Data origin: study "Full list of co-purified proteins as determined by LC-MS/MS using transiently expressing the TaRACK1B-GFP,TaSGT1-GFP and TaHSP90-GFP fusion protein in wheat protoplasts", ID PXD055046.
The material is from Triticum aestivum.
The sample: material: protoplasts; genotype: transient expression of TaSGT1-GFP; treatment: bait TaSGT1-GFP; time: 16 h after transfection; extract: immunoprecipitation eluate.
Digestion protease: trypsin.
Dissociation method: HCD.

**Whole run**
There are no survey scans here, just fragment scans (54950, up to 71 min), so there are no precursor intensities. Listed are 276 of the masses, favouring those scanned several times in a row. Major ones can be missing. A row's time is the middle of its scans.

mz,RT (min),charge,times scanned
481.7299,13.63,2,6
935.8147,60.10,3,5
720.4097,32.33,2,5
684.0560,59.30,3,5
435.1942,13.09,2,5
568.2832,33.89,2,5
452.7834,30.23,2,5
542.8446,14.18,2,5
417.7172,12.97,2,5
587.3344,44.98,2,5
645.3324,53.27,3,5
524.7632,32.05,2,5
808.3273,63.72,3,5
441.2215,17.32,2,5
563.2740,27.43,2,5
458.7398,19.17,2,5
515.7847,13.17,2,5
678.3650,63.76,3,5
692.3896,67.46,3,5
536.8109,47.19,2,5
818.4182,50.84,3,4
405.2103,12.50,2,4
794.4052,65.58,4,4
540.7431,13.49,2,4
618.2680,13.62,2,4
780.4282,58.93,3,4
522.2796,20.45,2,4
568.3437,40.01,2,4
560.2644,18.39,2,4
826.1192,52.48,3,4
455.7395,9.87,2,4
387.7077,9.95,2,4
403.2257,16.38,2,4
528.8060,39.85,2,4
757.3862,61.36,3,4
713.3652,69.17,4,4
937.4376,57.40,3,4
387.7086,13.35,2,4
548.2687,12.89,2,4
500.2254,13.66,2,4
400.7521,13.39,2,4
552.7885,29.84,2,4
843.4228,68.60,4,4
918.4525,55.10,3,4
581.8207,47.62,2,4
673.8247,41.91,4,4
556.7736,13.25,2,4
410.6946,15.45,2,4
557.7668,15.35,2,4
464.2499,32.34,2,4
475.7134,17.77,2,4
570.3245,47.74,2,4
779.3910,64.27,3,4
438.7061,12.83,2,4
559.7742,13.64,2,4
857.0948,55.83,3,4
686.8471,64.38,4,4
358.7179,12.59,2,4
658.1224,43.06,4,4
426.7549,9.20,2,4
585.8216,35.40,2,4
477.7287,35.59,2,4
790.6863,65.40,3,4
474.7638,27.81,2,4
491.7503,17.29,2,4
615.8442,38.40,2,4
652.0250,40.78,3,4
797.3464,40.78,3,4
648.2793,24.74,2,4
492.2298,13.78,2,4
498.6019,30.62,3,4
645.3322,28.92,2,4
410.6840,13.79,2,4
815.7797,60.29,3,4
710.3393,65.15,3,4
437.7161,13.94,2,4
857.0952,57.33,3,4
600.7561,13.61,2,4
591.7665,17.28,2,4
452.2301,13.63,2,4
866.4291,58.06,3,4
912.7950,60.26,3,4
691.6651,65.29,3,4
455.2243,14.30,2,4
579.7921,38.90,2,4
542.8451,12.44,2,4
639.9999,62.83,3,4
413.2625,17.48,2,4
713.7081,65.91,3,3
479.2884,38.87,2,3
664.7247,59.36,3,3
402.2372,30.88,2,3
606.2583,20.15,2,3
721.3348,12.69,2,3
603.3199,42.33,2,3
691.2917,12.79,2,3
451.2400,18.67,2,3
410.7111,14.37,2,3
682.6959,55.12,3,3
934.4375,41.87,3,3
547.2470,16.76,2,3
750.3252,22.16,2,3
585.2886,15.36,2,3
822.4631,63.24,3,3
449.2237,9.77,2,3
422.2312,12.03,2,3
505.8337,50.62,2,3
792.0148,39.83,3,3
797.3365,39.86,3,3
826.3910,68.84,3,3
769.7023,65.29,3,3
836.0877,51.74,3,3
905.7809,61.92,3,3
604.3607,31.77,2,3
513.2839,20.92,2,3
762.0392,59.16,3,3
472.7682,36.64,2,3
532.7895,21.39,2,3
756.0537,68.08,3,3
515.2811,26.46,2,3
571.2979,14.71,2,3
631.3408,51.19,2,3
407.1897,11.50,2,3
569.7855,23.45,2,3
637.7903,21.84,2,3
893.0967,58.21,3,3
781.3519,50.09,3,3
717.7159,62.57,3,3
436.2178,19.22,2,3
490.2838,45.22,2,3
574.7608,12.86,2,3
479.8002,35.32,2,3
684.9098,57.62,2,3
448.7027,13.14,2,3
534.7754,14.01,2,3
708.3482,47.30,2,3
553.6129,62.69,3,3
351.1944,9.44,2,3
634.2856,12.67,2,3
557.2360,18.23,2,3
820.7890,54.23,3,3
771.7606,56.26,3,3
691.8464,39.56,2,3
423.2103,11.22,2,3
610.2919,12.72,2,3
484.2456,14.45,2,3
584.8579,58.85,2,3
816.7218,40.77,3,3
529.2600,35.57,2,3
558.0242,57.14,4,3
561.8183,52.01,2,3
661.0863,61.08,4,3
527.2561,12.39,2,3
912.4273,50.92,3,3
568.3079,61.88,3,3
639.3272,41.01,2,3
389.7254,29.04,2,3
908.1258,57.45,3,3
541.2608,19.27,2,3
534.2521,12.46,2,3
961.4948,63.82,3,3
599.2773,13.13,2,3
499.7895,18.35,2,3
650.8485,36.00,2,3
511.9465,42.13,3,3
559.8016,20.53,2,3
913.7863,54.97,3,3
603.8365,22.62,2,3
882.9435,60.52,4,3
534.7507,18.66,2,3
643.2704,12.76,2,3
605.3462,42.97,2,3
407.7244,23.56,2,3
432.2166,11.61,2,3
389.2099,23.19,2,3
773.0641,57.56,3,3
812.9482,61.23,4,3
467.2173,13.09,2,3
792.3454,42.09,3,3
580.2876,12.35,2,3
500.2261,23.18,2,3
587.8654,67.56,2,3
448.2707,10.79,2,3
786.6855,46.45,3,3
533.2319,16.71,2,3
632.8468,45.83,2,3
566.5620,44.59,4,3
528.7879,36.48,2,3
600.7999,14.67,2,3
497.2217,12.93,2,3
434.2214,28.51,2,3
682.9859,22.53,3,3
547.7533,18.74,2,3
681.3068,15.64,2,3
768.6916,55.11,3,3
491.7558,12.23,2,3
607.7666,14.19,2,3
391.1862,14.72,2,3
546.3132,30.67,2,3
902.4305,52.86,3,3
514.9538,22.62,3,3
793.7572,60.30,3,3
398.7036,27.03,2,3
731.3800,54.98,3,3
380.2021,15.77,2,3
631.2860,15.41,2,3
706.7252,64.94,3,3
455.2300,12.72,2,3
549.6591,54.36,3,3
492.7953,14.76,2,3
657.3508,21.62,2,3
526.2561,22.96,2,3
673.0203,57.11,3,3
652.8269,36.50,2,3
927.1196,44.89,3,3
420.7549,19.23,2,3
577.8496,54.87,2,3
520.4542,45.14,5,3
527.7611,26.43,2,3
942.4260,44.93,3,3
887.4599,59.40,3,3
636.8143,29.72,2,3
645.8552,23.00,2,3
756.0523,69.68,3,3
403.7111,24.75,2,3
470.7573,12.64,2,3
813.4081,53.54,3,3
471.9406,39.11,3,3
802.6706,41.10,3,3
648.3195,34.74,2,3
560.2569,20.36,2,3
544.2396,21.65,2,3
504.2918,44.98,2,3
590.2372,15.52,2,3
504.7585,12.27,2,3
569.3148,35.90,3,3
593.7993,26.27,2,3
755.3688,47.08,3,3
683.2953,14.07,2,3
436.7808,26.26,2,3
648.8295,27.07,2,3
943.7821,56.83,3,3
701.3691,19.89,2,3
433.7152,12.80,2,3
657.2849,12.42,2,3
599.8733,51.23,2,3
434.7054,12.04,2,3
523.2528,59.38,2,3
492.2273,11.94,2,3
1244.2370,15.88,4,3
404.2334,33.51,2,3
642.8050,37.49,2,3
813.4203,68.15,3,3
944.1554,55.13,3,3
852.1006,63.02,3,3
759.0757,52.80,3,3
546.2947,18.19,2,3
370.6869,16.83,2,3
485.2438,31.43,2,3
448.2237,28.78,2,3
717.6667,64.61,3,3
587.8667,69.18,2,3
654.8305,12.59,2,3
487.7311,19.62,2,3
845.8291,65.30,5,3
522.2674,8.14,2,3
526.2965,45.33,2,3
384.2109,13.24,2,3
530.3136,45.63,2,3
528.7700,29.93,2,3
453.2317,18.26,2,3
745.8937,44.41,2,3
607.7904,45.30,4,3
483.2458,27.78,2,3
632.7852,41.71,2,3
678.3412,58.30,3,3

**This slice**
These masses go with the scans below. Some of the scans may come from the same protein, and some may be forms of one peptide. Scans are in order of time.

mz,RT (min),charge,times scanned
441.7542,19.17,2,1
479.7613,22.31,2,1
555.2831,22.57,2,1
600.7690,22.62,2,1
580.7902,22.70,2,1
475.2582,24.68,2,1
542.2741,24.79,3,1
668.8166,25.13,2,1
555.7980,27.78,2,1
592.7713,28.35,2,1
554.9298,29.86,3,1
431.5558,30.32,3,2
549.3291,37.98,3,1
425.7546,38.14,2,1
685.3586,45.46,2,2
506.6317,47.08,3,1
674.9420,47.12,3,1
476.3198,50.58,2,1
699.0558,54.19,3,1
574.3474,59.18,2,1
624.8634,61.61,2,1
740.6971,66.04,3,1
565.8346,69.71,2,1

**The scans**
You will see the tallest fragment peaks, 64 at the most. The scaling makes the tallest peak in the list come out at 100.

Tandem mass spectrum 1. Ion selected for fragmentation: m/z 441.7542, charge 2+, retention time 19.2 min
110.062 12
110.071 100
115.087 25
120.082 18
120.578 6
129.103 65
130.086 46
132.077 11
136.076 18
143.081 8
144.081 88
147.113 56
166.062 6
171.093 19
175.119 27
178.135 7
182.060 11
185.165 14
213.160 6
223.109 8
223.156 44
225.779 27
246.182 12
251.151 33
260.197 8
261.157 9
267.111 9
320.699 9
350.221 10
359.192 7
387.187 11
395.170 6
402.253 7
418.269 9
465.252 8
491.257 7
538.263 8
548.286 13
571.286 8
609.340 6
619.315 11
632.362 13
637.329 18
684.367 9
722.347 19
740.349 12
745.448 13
Annotated peaks: 147.113 y1, 246.182 y2, 418.269 y4, 632.362 y6, 745.448 y7, 251.151 b2, 350.221 b3, 465.252 b4, 637.329 b6, 129.103 y1-18, 130.086 y1-17, 548.286 b5-18, 619.315 b6-18, 223.156 a2, 609.340 a6, 185.165 internal LV-28, 213.160 internal LV, 387.187 internal VDTA, 110.071 H immonium
Likeliest peptide: HLVDTAVK
Confidence: 99%
Source protein: Tropinone reductase-like 3 (CFC21_077148, A0A9R1HVN6)

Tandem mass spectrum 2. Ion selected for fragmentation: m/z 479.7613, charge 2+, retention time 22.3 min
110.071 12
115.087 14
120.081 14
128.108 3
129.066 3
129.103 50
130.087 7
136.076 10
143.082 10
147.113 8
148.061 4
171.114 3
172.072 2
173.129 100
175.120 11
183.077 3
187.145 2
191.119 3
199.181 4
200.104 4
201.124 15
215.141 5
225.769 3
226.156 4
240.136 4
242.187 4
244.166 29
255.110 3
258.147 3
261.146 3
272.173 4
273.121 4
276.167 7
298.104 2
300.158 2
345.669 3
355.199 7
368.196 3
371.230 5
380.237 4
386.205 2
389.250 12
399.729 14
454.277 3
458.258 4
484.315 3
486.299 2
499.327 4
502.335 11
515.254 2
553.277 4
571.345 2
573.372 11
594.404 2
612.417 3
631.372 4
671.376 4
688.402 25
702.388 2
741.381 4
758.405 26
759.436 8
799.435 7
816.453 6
Annotated peaks: 147.113 y1, 244.166 y2, 486.299 y4, 758.405 y7, 201.124 b2, 258.147 b3, 129.103 y1-18, 130.087 y1-17, 226.156 y2-18, 355.199 y3-18, 741.381 y7-17, 240.136 b3-18, 173.129 a2, 255.110 internal GNT-18, 273.121 internal GNT, 386.205 internal LGNT
Likeliest peptide: SLGNTLEPK
Confidence: 80%
Source protein: methionine--tRNA ligase (CFC21_058500, A0A9R1GNY3), if the peptide is right

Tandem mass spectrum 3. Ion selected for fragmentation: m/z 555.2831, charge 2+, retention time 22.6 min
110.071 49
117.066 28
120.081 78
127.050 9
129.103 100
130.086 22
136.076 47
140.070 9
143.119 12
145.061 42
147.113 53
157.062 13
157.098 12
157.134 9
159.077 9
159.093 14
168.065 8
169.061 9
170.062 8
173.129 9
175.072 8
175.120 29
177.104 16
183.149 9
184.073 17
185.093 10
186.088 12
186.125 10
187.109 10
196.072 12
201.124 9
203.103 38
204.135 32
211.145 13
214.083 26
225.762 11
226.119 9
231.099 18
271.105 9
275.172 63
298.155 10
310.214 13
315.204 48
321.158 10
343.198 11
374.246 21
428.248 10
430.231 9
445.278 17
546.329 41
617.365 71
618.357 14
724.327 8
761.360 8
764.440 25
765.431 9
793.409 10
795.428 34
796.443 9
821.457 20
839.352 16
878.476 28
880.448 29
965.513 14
Annotated peaks: 147.113 y1, 204.135 y2, 275.172 y3, 374.246 y4, 445.278 y5, 546.329 y6, 617.365 y7, 764.440 y8, 821.457 y9, 878.476 y10, 965.513 y11, 145.061 b2, 129.103 y1-18, 130.086 y1-17, 186.125 y2-18, 187.109 y2-17, 428.248 y5-17, 127.050 b2-18, 214.083 b3-18, 271.105 b4-18, 117.066 a2, 157.062 internal SS-18, 175.072 internal SS, 343.198 internal ATAV, 120.081 F immonium
Likeliest peptide: GSSGGFATAVAGK
Confidence: 99%
Source protein: Gnk2-homologous domain-containing protein (CFC21_051789, A0A9R1G8L9)

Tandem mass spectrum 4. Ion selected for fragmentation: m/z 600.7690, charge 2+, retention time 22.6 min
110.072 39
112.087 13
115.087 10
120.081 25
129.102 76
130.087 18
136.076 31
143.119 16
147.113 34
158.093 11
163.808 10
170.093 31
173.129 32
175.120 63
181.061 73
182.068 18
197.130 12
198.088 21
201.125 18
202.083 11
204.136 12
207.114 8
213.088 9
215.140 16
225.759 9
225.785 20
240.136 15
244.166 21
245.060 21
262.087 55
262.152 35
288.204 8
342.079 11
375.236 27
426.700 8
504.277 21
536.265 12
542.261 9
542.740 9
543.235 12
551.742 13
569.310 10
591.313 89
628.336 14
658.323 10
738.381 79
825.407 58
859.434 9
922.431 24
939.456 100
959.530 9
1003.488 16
Annotated peaks: 175.120 y1, 262.152 y2, 375.236 y3, 504.277 y4, 591.313 y5, 738.381 y6, 825.407 y7, 939.456 y8, 262.087 b2, 158.093 y1-17, 922.431 y8-17, 198.088 b2-64, 245.060 b2-17, 173.129 internal IS-28, 201.125 internal IS, 202.083 internal NS, 112.087 R-17 immonium, 120.081 F immonium
Likeliest peptide: NM[Oxidation]NSFSEISR
Confidence: 99%
Source protein: Glutamyl-tRNA(Gln) amidotransferase subunit B, chloroplastic/mitochondrial (GATB, A0A7H4LH80)

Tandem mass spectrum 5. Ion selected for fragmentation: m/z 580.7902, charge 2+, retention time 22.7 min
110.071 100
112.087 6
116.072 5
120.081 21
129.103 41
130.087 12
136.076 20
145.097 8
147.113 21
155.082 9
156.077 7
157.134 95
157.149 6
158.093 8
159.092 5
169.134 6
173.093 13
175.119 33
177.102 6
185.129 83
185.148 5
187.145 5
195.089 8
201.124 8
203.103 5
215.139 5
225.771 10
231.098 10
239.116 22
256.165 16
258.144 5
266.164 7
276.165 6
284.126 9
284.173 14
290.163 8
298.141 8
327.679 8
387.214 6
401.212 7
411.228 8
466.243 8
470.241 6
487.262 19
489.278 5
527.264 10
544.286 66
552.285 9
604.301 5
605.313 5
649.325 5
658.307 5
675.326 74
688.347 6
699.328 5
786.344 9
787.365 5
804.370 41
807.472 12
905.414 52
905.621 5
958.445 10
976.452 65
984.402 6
Annotated peaks: 175.119 y1, 276.165 y2, 487.262 y4, 544.286 y5, 675.326 y6, 804.370 y7, 905.414 y8, 976.452 y9, 185.129 b2, 256.165 b3, 158.093 y1-17, 470.241 y4-17, 527.264 y5-17, 658.307 y6-17, 958.445 y9-18, 157.134 a2, 145.097 internal AT-28, 155.082 internal GP, 173.093 internal AT, 203.103 internal TE-28, 231.098 internal TE, 112.087 R-17 immonium
Likeliest peptide: ALATEMGPNTR
Confidence: 99%
Source protein: Tropinone reductase-like 3 (CFC21_077148, A0A9R1HVN6)

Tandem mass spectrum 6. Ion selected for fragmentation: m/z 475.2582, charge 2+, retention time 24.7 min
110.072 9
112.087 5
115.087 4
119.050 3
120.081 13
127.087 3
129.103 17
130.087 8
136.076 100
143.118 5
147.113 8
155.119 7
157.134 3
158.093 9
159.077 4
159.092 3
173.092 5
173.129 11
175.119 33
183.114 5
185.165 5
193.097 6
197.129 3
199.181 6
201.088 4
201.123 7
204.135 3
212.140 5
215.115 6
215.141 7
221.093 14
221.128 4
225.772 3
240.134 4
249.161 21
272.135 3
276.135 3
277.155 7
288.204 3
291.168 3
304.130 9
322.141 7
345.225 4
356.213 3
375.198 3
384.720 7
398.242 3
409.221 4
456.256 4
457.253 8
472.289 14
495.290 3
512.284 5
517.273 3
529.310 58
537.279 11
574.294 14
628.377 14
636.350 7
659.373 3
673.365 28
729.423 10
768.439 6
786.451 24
Annotated peaks: 175.119 y1, 288.204 y2, 472.289 y4, 529.310 y5, 628.377 y6, 729.423 y7, 786.451 y8, 221.093 b2, 322.141 b3, 158.093 y1-17, 512.284 y5-17, 356.213 y7-18^2, 768.439 y8-18, 384.720 y8-18^2, 304.130 b3-18, 193.097 a2, 159.077 internal GT, 173.129 internal TV-28, 183.114 internal TV-18, 201.123 internal TV, 112.087 R-17 immonium, 136.076 Y immonium
Likeliest peptide: YGTVGPSLR
Confidence: 99%
Source protein: PWWP domain-containing protein (LOC123182293, A0A3B5ZX20)

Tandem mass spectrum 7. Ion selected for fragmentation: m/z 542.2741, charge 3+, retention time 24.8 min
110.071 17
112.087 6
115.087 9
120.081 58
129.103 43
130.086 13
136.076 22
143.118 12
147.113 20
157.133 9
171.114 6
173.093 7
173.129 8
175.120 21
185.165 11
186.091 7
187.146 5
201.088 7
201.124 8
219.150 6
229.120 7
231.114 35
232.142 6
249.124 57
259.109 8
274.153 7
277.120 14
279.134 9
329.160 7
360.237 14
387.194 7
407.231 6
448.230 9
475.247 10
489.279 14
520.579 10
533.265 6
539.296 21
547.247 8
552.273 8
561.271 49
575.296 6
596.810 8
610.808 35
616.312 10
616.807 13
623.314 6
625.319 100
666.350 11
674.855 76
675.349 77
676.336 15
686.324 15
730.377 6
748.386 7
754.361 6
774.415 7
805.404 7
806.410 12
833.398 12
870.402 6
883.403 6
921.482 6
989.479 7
Annotated peaks: 147.113 y1, 360.237 y3, 489.279 y4, 675.349 y6, 774.415 y7, 921.482 y8, 539.296 y9^2, 596.810 y10^2, 625.319 y11^2, 674.855 y12^2, 748.386 y13^2, 277.120 b2, 129.103 y1-18, 130.086 y1-17, 616.312 y11-18^2, 616.807 y11-17^2, 259.109 b2-18, 686.324 b6-18, 833.398 b7-18, 989.479 b9-18, 249.124 a2, 329.160 internal GDR, 112.087 R-17 immonium, 120.081 F immonium
Likeliest peptide: EFVGDRFVGEEGRK
Confidence: 99%
Source protein: hydroperoxide dehydratase (LOC123098181, A0A3B6JN37)

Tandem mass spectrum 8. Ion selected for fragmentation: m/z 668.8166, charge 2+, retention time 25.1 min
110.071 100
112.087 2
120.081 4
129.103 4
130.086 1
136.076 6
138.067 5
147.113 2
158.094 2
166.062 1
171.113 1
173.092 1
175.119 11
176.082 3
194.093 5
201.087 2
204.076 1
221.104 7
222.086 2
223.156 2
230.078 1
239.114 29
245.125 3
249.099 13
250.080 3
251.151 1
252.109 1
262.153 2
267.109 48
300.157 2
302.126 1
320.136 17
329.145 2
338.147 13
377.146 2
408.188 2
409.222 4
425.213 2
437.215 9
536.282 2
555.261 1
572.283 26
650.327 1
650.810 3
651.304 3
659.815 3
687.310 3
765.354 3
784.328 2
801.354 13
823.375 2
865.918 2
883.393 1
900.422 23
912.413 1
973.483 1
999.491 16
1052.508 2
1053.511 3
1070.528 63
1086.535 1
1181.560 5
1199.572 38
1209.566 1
Annotated peaks: 175.119 y1, 262.153 y2, 425.213 y3, 572.283 y4, 687.310 y5, 801.354 y6, 900.422 y7, 999.491 y8, 1070.528 y9, 1199.572 y10, 267.109 b2, 338.147 b3, 437.215 b4, 536.282 b5, 650.327 b6, 765.354 b7, 158.094 y1-17, 245.125 y2-17, 408.188 y3-17, 555.261 y4-17, 784.328 y6-17, 883.393 y7-17, 1052.508 y9-18, 1053.511 y9-17, 1181.560 y10-18, 249.099 b2-18, 320.136 b3-18, 239.114 a2, 409.222 a4, 659.815 precursor-18^2, 171.113 internal AV, 173.092 internal EA-28, 201.087 internal EA, 230.078 internal ND, 300.157 internal EAV, 329.145 internal VND, 377.146 internal NDF, 110.071 H immonium, 112.087 R-17 immonium, 120.081 F immonium, 136.076 Y immonium
Likeliest peptide: HEAVVNDFYSR
Confidence: 99%
Source protein: methionine--tRNA ligase (CFC21_058500, A0A9R1GNY3)

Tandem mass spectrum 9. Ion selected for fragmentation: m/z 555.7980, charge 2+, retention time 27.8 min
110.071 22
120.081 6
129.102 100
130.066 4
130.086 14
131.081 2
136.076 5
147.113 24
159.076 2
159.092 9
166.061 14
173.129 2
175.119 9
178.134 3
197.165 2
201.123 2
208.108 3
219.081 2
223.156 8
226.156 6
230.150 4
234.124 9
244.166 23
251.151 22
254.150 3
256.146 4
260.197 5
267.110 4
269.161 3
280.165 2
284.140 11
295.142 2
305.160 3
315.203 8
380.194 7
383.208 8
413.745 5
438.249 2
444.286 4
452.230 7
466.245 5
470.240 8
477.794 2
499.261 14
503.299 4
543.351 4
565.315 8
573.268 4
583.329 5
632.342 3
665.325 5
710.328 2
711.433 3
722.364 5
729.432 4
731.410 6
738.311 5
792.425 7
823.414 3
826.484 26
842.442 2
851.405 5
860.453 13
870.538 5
Annotated peaks: 147.113 y1, 260.197 y2, 503.299 y4, 632.342 y5, 731.410 y6, 860.453 y7, 499.261 y8^2, 251.151 b2, 380.194 b3, 665.325 b6, 851.405 b7, 129.102 y1-18, 130.086 y1-17, 842.442 y7-18, 223.156 a2, 823.414 a7, 110.071 H immonium, 159.092 W immonium
Likeliest peptide: LHEVEGWIK
Confidence: 99%
Source protein: methionine--tRNA ligase (CFC21_058500, A0A9R1GNY3)

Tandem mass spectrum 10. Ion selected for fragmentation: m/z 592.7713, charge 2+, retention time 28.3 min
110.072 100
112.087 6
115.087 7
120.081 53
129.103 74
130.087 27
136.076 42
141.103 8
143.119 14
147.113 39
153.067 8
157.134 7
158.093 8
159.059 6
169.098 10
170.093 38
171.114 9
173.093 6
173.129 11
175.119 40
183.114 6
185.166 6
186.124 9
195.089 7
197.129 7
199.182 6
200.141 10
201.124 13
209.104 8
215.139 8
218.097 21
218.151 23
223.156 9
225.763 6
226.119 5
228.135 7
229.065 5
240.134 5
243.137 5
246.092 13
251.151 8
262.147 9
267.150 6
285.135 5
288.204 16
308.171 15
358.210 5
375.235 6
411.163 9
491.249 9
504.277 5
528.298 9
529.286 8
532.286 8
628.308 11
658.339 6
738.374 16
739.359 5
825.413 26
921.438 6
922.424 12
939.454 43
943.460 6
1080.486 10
Relative to scan 4, this peptide measures about 16.00 Da lighter. Recurring here: scan 4's y1, y2, y3, y4, y6, y7 and y8. Shifted by that mass: that scan's b2 to 246.092.
Annotated peaks: 175.119 y1, 262.147 y2, 375.235 y3, 504.277 y4, 738.374 y6, 825.413 y7, 939.454 y8, 246.092 b2, 158.093 y1-17, 358.210 y3-17, 921.438 y8-18, 922.424 y8-17, 229.065 b2-17, 218.097 a2, 112.087 R-17 immonium, 120.081 F immonium
Likeliest peptide: NMNSFSEISR
Confidence: 99%
Source protein: Glutamyl-tRNA(Gln) amidotransferase subunit B, chloroplastic/mitochondrial (GATB, A0A7H4LH80)

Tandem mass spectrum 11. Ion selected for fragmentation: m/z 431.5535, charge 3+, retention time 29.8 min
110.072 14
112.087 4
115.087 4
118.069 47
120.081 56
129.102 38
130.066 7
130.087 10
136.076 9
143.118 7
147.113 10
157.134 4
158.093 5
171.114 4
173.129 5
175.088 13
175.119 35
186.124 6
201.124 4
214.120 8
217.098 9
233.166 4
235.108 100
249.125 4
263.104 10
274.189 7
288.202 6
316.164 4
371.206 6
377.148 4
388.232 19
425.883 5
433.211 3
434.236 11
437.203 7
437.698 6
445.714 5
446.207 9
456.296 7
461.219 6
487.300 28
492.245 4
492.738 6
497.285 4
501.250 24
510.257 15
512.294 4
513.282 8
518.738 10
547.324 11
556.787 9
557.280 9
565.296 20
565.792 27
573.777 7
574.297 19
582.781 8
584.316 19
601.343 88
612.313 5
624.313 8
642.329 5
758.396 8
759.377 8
Annotated peaks: -
Likeliest peptide: none found

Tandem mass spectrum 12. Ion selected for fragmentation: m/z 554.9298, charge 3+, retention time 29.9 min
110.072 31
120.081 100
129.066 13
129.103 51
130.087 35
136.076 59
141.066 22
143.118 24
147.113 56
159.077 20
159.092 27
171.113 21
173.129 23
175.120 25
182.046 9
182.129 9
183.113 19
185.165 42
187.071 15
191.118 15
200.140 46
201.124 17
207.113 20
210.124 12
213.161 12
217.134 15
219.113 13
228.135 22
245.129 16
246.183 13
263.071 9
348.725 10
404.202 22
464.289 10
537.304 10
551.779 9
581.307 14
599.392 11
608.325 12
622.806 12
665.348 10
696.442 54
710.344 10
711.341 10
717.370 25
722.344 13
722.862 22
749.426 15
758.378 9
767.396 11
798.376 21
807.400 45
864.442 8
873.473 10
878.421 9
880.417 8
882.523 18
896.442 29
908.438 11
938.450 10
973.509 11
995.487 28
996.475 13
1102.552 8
Annotated peaks: 147.113 y1, 246.183 y2, 464.289 y4, 749.426 y7, 973.509 y9, 1102.552 y10, 551.779 y10^2, 608.325 y11^2, 665.348 y12^2, 187.071 b2, 129.103 y1-18, 130.087 y1-17, 159.077 a2, 110.072 H immonium, 120.081 F immonium
Likeliest peptide: ADM[Oxidation]NIESHDAVFAVK
Confidence: 99%
Source protein: hydroperoxide dehydratase (LOC123098181, A0A3B6JN37)

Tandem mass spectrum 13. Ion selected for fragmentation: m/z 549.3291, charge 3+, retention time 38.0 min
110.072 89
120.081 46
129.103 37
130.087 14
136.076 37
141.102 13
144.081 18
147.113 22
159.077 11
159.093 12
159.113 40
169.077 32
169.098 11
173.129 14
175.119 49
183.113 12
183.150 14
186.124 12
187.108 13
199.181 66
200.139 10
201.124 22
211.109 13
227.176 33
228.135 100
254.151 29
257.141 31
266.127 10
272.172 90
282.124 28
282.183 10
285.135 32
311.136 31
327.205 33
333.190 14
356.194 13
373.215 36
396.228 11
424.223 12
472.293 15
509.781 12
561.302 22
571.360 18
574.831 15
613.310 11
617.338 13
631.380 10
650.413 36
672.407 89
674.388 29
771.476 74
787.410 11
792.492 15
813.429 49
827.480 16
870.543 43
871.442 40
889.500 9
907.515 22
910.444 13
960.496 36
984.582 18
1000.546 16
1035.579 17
Annotated peaks: 147.113 y1, 650.413 y5, 792.492 y7, 907.515 y8, 1035.579 y9, 574.831 y10^2, 631.380 y11^2, 159.077 b2, 129.103 y1-18, 130.087 y1-17, 200.139 y3-17^2, 889.500 y8-18, 509.781 y9-17^2, 254.151 b3-18, 110.072 H immonium
Likeliest peptide: ASILLLQDAAPHLRK
Confidence: 99%
Source protein: Tropinone reductase-like 3 (CFC21_077148, A0A9R1HVN6)

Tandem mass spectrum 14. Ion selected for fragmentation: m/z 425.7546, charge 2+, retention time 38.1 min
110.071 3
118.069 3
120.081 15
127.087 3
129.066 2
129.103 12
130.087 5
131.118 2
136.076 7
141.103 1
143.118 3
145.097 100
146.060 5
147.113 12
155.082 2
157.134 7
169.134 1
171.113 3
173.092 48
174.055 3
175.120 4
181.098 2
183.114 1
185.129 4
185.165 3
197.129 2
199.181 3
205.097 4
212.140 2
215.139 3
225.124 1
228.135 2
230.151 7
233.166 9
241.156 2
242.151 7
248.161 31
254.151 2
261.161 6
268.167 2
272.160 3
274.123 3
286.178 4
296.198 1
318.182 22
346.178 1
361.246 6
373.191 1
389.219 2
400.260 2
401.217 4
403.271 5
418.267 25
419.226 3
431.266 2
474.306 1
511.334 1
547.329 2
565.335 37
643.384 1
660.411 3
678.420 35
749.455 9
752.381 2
Annotated peaks: 147.113 y1, 248.161 y2, 361.246 y3, 418.267 y4, 565.335 y5, 678.420 y6, 749.455 y7, 173.092 b2, 286.178 b3, 129.103 y1-18, 130.087 y1-17, 230.151 y2-18, 400.260 y4-18, 547.329 y5-18, 660.411 y6-18, 155.082 b2-18, 268.167 b3-18, 145.097 a2, 143.118 internal GL-28, 157.134 internal AL-28, 171.113 internal GL, 185.129 internal AL, 197.129 internal LT-18, 205.097 internal FG, 215.139 internal LT, 233.166 internal LF-28, 254.151 internal GLT-18, 261.161 internal LF, 272.160 internal GLT, 318.182 internal LFG, 389.219 internal ALFG, 419.226 internal FGLT, 431.266 internal LFGL, 120.081 F immonium
Likeliest peptide: TALFGLTK
Confidence: 99%
Source protein: Tropinone reductase-like 3 (CFC21_077148, A0A9R1HVN6)

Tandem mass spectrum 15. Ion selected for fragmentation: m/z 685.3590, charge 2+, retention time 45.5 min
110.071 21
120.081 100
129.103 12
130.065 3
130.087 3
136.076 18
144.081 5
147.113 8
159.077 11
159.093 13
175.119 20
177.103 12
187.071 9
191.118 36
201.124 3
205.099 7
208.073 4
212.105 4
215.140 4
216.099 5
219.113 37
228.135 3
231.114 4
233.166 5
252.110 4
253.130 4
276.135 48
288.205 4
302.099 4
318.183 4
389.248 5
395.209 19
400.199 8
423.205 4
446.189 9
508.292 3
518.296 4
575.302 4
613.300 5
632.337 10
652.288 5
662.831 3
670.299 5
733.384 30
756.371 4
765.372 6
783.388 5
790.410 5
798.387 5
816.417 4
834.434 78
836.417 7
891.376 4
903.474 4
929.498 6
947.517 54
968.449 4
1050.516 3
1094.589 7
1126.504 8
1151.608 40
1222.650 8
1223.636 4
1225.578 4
Annotated peaks: 175.119 y1, 288.205 y2, 389.248 y3, 518.296 y4, 632.337 y5, 733.384 y6, 834.434 y7, 947.517 y8, 1094.589 y9, 1151.608 y10, 1222.650 y11, 219.113 b2, 276.135 b3, 423.205 b4, 816.417 y7-18, 929.498 y8-18, 191.118 a2, 395.209 a4, 177.103 internal GF-28, 205.099 internal GF, 215.140 internal LT, 216.099 internal TN, 318.183 internal GFL, 446.189 internal TTNE, 120.081 F immonium
Likeliest peptide: FAGFLTTNETIR
Confidence: 99%
Source protein: Tropinone reductase-like 3 (CFC21_077148, A0A9R1HVN6)

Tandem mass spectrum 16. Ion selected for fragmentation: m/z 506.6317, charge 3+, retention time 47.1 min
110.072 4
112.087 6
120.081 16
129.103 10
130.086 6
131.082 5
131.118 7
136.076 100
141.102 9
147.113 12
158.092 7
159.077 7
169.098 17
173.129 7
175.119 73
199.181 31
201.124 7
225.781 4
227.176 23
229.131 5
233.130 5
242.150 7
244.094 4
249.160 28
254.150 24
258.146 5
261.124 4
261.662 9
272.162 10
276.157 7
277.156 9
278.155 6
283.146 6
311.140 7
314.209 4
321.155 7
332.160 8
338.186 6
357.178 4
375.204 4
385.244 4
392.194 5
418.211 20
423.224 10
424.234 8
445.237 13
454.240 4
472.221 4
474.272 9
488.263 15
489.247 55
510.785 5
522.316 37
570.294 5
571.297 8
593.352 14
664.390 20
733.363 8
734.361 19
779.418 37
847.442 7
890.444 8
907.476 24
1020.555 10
Against scan 13, this peptide measures about 128.09 Da lighter. Recurring here: that scan's b2. Shifted by that mass, divided by the ion's charge: that scan's y5 to 522.316 (y4 here), y7 to 664.390 (y6 here), y8 to 779.418 (y7 here), y9 to 907.476 (y8 here), y10^2 to 510.785 (y9^2 here).
Annotated peaks: 175.119 y1, 522.316 y4, 261.662 y4^2, 593.352 y5, 664.390 y6, 779.418 y7, 907.476 y8, 454.240 y8^2, 1020.555 y9, 510.785 y9^2, 159.077 b2, 272.162 b3, 385.244 b4, 158.092 y1-17, 890.444 y8-17, 445.237 y8-18^2, 254.150 b3-18, 131.082 a2, 314.209 internal SIL, 357.178 internal LQD, 110.072 H immonium, 112.087 R-17 immonium
Likeliest peptide: ASILLLQDAAPHLR
Confidence: 99%
Source protein: Tropinone reductase-like 3 (CFC21_077148, A0A9R1HVN6)

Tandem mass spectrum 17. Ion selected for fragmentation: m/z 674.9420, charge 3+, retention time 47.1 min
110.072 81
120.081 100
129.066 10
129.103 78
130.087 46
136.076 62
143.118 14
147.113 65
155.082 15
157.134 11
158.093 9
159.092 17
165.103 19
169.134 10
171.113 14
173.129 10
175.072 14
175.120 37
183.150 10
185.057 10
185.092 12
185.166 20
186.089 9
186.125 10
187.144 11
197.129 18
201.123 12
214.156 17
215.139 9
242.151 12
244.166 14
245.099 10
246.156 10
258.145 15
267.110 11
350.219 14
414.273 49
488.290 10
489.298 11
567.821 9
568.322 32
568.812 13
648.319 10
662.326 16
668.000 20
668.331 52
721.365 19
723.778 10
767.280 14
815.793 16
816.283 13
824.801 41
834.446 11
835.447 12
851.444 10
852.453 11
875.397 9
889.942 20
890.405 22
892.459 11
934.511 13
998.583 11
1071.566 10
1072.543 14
Annotated peaks: -
Likeliest peptide: no peptide assigned

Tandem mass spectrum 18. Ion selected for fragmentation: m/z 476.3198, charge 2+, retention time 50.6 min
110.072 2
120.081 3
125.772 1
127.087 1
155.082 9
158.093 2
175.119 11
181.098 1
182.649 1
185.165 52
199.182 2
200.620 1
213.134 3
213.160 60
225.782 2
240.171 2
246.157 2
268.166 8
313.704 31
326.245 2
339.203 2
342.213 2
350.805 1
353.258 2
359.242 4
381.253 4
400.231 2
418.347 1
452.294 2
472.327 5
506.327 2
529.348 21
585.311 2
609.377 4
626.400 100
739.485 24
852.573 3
Annotated peaks: 175.119 y1, 246.157 y2, 359.242 y3, 472.327 y4, 529.348 y5, 626.400 y6, 313.704 y6^2, 739.485 y7, 852.573 y8, 213.160 b2, 326.245 b3, 158.093 y1-17, 342.213 y3-17, 609.377 y6-17, 185.165 a2, 127.087 internal PG-28, 155.082 internal PG, 268.166 internal LPG, 381.253 internal LLPG
Likeliest peptide: VLLPGILAR
Confidence: 99%
Source protein: hydroperoxide dehydratase (LOC123098181, A0A3B6JN37)

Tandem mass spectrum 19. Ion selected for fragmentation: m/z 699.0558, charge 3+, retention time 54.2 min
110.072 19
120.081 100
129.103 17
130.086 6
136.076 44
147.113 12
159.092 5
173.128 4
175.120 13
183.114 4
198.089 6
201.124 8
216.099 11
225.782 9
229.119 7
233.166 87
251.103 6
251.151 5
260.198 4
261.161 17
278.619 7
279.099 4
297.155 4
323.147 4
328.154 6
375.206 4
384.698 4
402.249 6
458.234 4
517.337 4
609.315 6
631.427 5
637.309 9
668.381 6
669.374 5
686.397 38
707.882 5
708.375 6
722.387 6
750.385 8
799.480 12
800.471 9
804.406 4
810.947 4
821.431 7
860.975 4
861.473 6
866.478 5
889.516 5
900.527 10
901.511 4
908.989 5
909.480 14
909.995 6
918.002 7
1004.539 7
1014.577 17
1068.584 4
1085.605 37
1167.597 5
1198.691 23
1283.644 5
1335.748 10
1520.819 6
Annotated peaks: 175.120 y1, 402.249 y3, 686.397 y6, 799.480 y7, 900.527 y8, 1014.577 y9, 1085.605 y10, 1198.691 y11, 1335.748 y12, 668.381 y12^2, 1520.819 y14, 860.975 y16^2, 918.002 y17^2, 261.161 b2, 375.206 b3, 669.374 y6-17, 1068.584 y10-17, 908.989 y17-18^2, 909.480 y17-17^2, 458.234 b4-18, 233.166 a2, 173.128 internal TV-28, 183.114 internal TV-18, 198.089 internal NT-18, 201.124 internal TV, 216.099 internal NT, 251.151 internal HL, 323.147 internal NAH, 110.072 H immonium, 120.081 F immonium, 861.473 y16^2 M+1
Likeliest peptide: FINTVNAHLANTIGNLLNR
Confidence: 90%
Source protein: methionine--tRNA ligase (CFC21_058500, A0A9R1GNY3)

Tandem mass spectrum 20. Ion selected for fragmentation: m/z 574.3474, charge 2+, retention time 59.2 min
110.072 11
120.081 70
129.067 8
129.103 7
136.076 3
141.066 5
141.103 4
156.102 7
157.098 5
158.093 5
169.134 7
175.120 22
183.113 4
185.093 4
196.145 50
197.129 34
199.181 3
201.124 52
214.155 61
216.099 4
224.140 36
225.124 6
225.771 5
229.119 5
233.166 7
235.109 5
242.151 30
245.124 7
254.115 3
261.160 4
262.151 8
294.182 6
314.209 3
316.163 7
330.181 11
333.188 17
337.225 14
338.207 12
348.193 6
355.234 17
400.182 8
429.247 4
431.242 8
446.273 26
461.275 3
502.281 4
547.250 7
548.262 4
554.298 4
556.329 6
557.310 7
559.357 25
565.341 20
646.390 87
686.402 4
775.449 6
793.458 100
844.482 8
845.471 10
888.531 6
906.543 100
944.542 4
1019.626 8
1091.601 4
Annotated peaks: 175.120 y1, 262.151 y2, 333.188 y3, 446.273 y4, 559.357 y5, 646.390 y6, 793.458 y7, 906.543 y8, 1019.626 y9, 242.151 b2, 355.234 b3, 158.093 y1-17, 245.124 y2-17, 316.163 y3-17, 429.247 y4-17, 775.449 y7-18, 888.531 y8-18, 224.140 b2-18, 225.124 b2-17, 337.225 b3-18, 338.207 b3-17, 214.155 a2, 565.341 precursor-18^2, 183.113 internal SL-18, 201.124 internal SL, 233.166 internal LF-28, 235.109 internal FS, 261.160 internal LF, 314.209 internal SLL, 330.181 internal LFS-18, 348.193 internal LFS, 461.275 internal LLFS, 120.081 F immonium
Likeliest peptide: QLLFSLLASR
Confidence: 99%
Source protein: hydroperoxide dehydratase (LOC123098181, A0A3B6JN37)

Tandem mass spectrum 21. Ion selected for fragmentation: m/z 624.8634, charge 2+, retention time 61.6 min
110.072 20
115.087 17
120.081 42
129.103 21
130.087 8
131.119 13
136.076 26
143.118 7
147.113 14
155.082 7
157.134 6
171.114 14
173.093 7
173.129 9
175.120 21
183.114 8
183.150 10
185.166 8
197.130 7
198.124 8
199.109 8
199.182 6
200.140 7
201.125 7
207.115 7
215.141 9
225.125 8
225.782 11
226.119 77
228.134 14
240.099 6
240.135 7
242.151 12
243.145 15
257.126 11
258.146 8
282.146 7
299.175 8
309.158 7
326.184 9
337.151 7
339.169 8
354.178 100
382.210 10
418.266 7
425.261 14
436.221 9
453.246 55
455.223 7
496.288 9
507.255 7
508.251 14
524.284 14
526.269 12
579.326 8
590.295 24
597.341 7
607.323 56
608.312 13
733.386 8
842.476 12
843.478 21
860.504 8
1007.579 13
Annotated peaks: -
Likeliest peptide: no confident match

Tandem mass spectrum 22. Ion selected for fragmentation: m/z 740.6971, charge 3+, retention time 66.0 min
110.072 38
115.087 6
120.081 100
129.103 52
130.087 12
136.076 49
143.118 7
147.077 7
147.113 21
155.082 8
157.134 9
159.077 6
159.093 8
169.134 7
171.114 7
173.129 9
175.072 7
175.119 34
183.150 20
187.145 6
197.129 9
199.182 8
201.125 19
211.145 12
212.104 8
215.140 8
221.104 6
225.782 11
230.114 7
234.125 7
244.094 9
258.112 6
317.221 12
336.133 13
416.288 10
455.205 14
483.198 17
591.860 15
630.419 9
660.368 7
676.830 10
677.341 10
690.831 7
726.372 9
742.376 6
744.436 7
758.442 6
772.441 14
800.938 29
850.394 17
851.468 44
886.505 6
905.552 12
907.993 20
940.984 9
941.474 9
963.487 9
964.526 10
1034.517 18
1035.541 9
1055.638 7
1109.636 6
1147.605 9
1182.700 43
Annotated peaks: -
Likeliest peptide: none found

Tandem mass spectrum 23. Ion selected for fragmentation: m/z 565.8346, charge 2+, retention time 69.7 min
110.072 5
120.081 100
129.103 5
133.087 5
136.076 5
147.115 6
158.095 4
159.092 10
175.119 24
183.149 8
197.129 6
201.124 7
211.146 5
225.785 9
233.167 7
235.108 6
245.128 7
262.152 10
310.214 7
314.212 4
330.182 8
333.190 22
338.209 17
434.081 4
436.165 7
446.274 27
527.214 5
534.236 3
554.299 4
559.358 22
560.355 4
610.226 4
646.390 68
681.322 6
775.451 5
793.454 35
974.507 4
Relative to scan 20, the neutral mass is about 17.03 Da lighter. Shared peaks include that scan's y1, y2, y3, y4, y5, y6 and y7. Moved by the same mass: scan 20's b3 to 338.209.
Annotated peaks: 175.119 y1, 262.152 y2, 333.190 y3, 446.274 y4, 559.358 y5, 646.390 y6, 793.454 y7, 338.209 b3, 158.095 y1-17, 245.128 y2-17, 775.451 y7-18, 554.299 b5-18, 197.129 a2, 310.214 a3, 201.124 internal SL, 235.108 internal FS, 120.081 F immonium
Likeliest peptide: [Gln->pyro-Glu]-QLLFSLLASR
Confidence: 99%
Source protein: hydroperoxide dehydratase (LOC123098181, A0A3B6JN37)

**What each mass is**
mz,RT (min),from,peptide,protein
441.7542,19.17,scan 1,HLVDTAVK,Tropinone reductase-like 3 (A0A9R1HVN6)
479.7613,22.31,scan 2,SLGNTLEPK (uncertain),"methionine--tRNA ligase (A0A9R1GNY3), if the peptide is right"
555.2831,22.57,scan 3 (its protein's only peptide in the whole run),GSSGGFATAVAGK,Gnk2-homologous domain-containing protein (A0A9R1G8L9) (rests on one peptide)
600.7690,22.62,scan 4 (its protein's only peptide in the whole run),NM[Oxidation]NSFSEISR,GATB (rests on one peptide)
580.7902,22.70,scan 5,ALATEMGPNTR,Tropinone reductase-like 3 (A0A9R1HVN6)
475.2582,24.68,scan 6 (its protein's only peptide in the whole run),YGTVGPSLR,PWWP domain-containing protein (A0A3B5ZX20) (rests on one peptide)
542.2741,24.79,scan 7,EFVGDRFVGEEGRK,hydroperoxide dehydratase (A0A3B6JN37)
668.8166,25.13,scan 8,HEAVVNDFYSR,methionine--tRNA ligase (A0A9R1GNY3)
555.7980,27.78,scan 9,LHEVEGWIK,methionine--tRNA ligase (A0A9R1GNY3)
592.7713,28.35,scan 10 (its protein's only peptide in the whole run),NMNSFSEISR,GATB (rests on one peptide)
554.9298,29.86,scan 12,ADM[Oxidation]NIESHDAVFAVK,hydroperoxide dehydratase (A0A3B6JN37)
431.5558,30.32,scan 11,not assigned,-
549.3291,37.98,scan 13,ASILLLQDAAPHLRK,Tropinone reductase-like 3 (A0A9R1HVN6)
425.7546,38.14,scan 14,TALFGLTK,Tropinone reductase-like 3 (A0A9R1HVN6)
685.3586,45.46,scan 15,FAGFLTTNETIR,Tropinone reductase-like 3 (A0A9R1HVN6)
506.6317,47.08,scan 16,ASILLLQDAAPHLR,Tropinone reductase-like 3 (A0A9R1HVN6)
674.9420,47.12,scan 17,not assigned,-
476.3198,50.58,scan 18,VLLPGILAR,hydroperoxide dehydratase (A0A3B6JN37)
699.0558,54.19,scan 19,FINTVNAHLANTIGNLLNR,methionine--tRNA ligase (A0A9R1GNY3)
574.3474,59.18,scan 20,QLLFSLLASR,hydroperoxide dehydratase (A0A3B6JN37)
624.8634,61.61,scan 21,not assigned,-
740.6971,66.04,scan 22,not assigned,-
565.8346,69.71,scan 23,[Gln->pyro-Glu]-QLLFSLLASR,hydroperoxide dehydratase (A0A3B6JN37)

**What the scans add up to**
- Scans 1, 5, 13, 14, 15 and 16: 6 peptides of Tropinone reductase-like 3 (CFC21_077148, A0A9R1HVN6). These scans cover residues 76-83, 122-136, 163-181 and 194-205 of its 253 residues.
- Scans 7, 12, 18, 20 and 23: 4 peptides of hydroperoxide dehydratase (LOC123098181, A0A3B6JN37). These scans cover residues 126-135, 285-293, 354-368 and 393-406 of its 482 residues.
- Scans 8, 9 and 19: 3 peptides of methionine--tRNA ligase (CFC21_058500, A0A9R1GNY3). These scans cover residues 156-166, 244-252 and 413-431 of its 613 residues. Scan 2 may belong here too.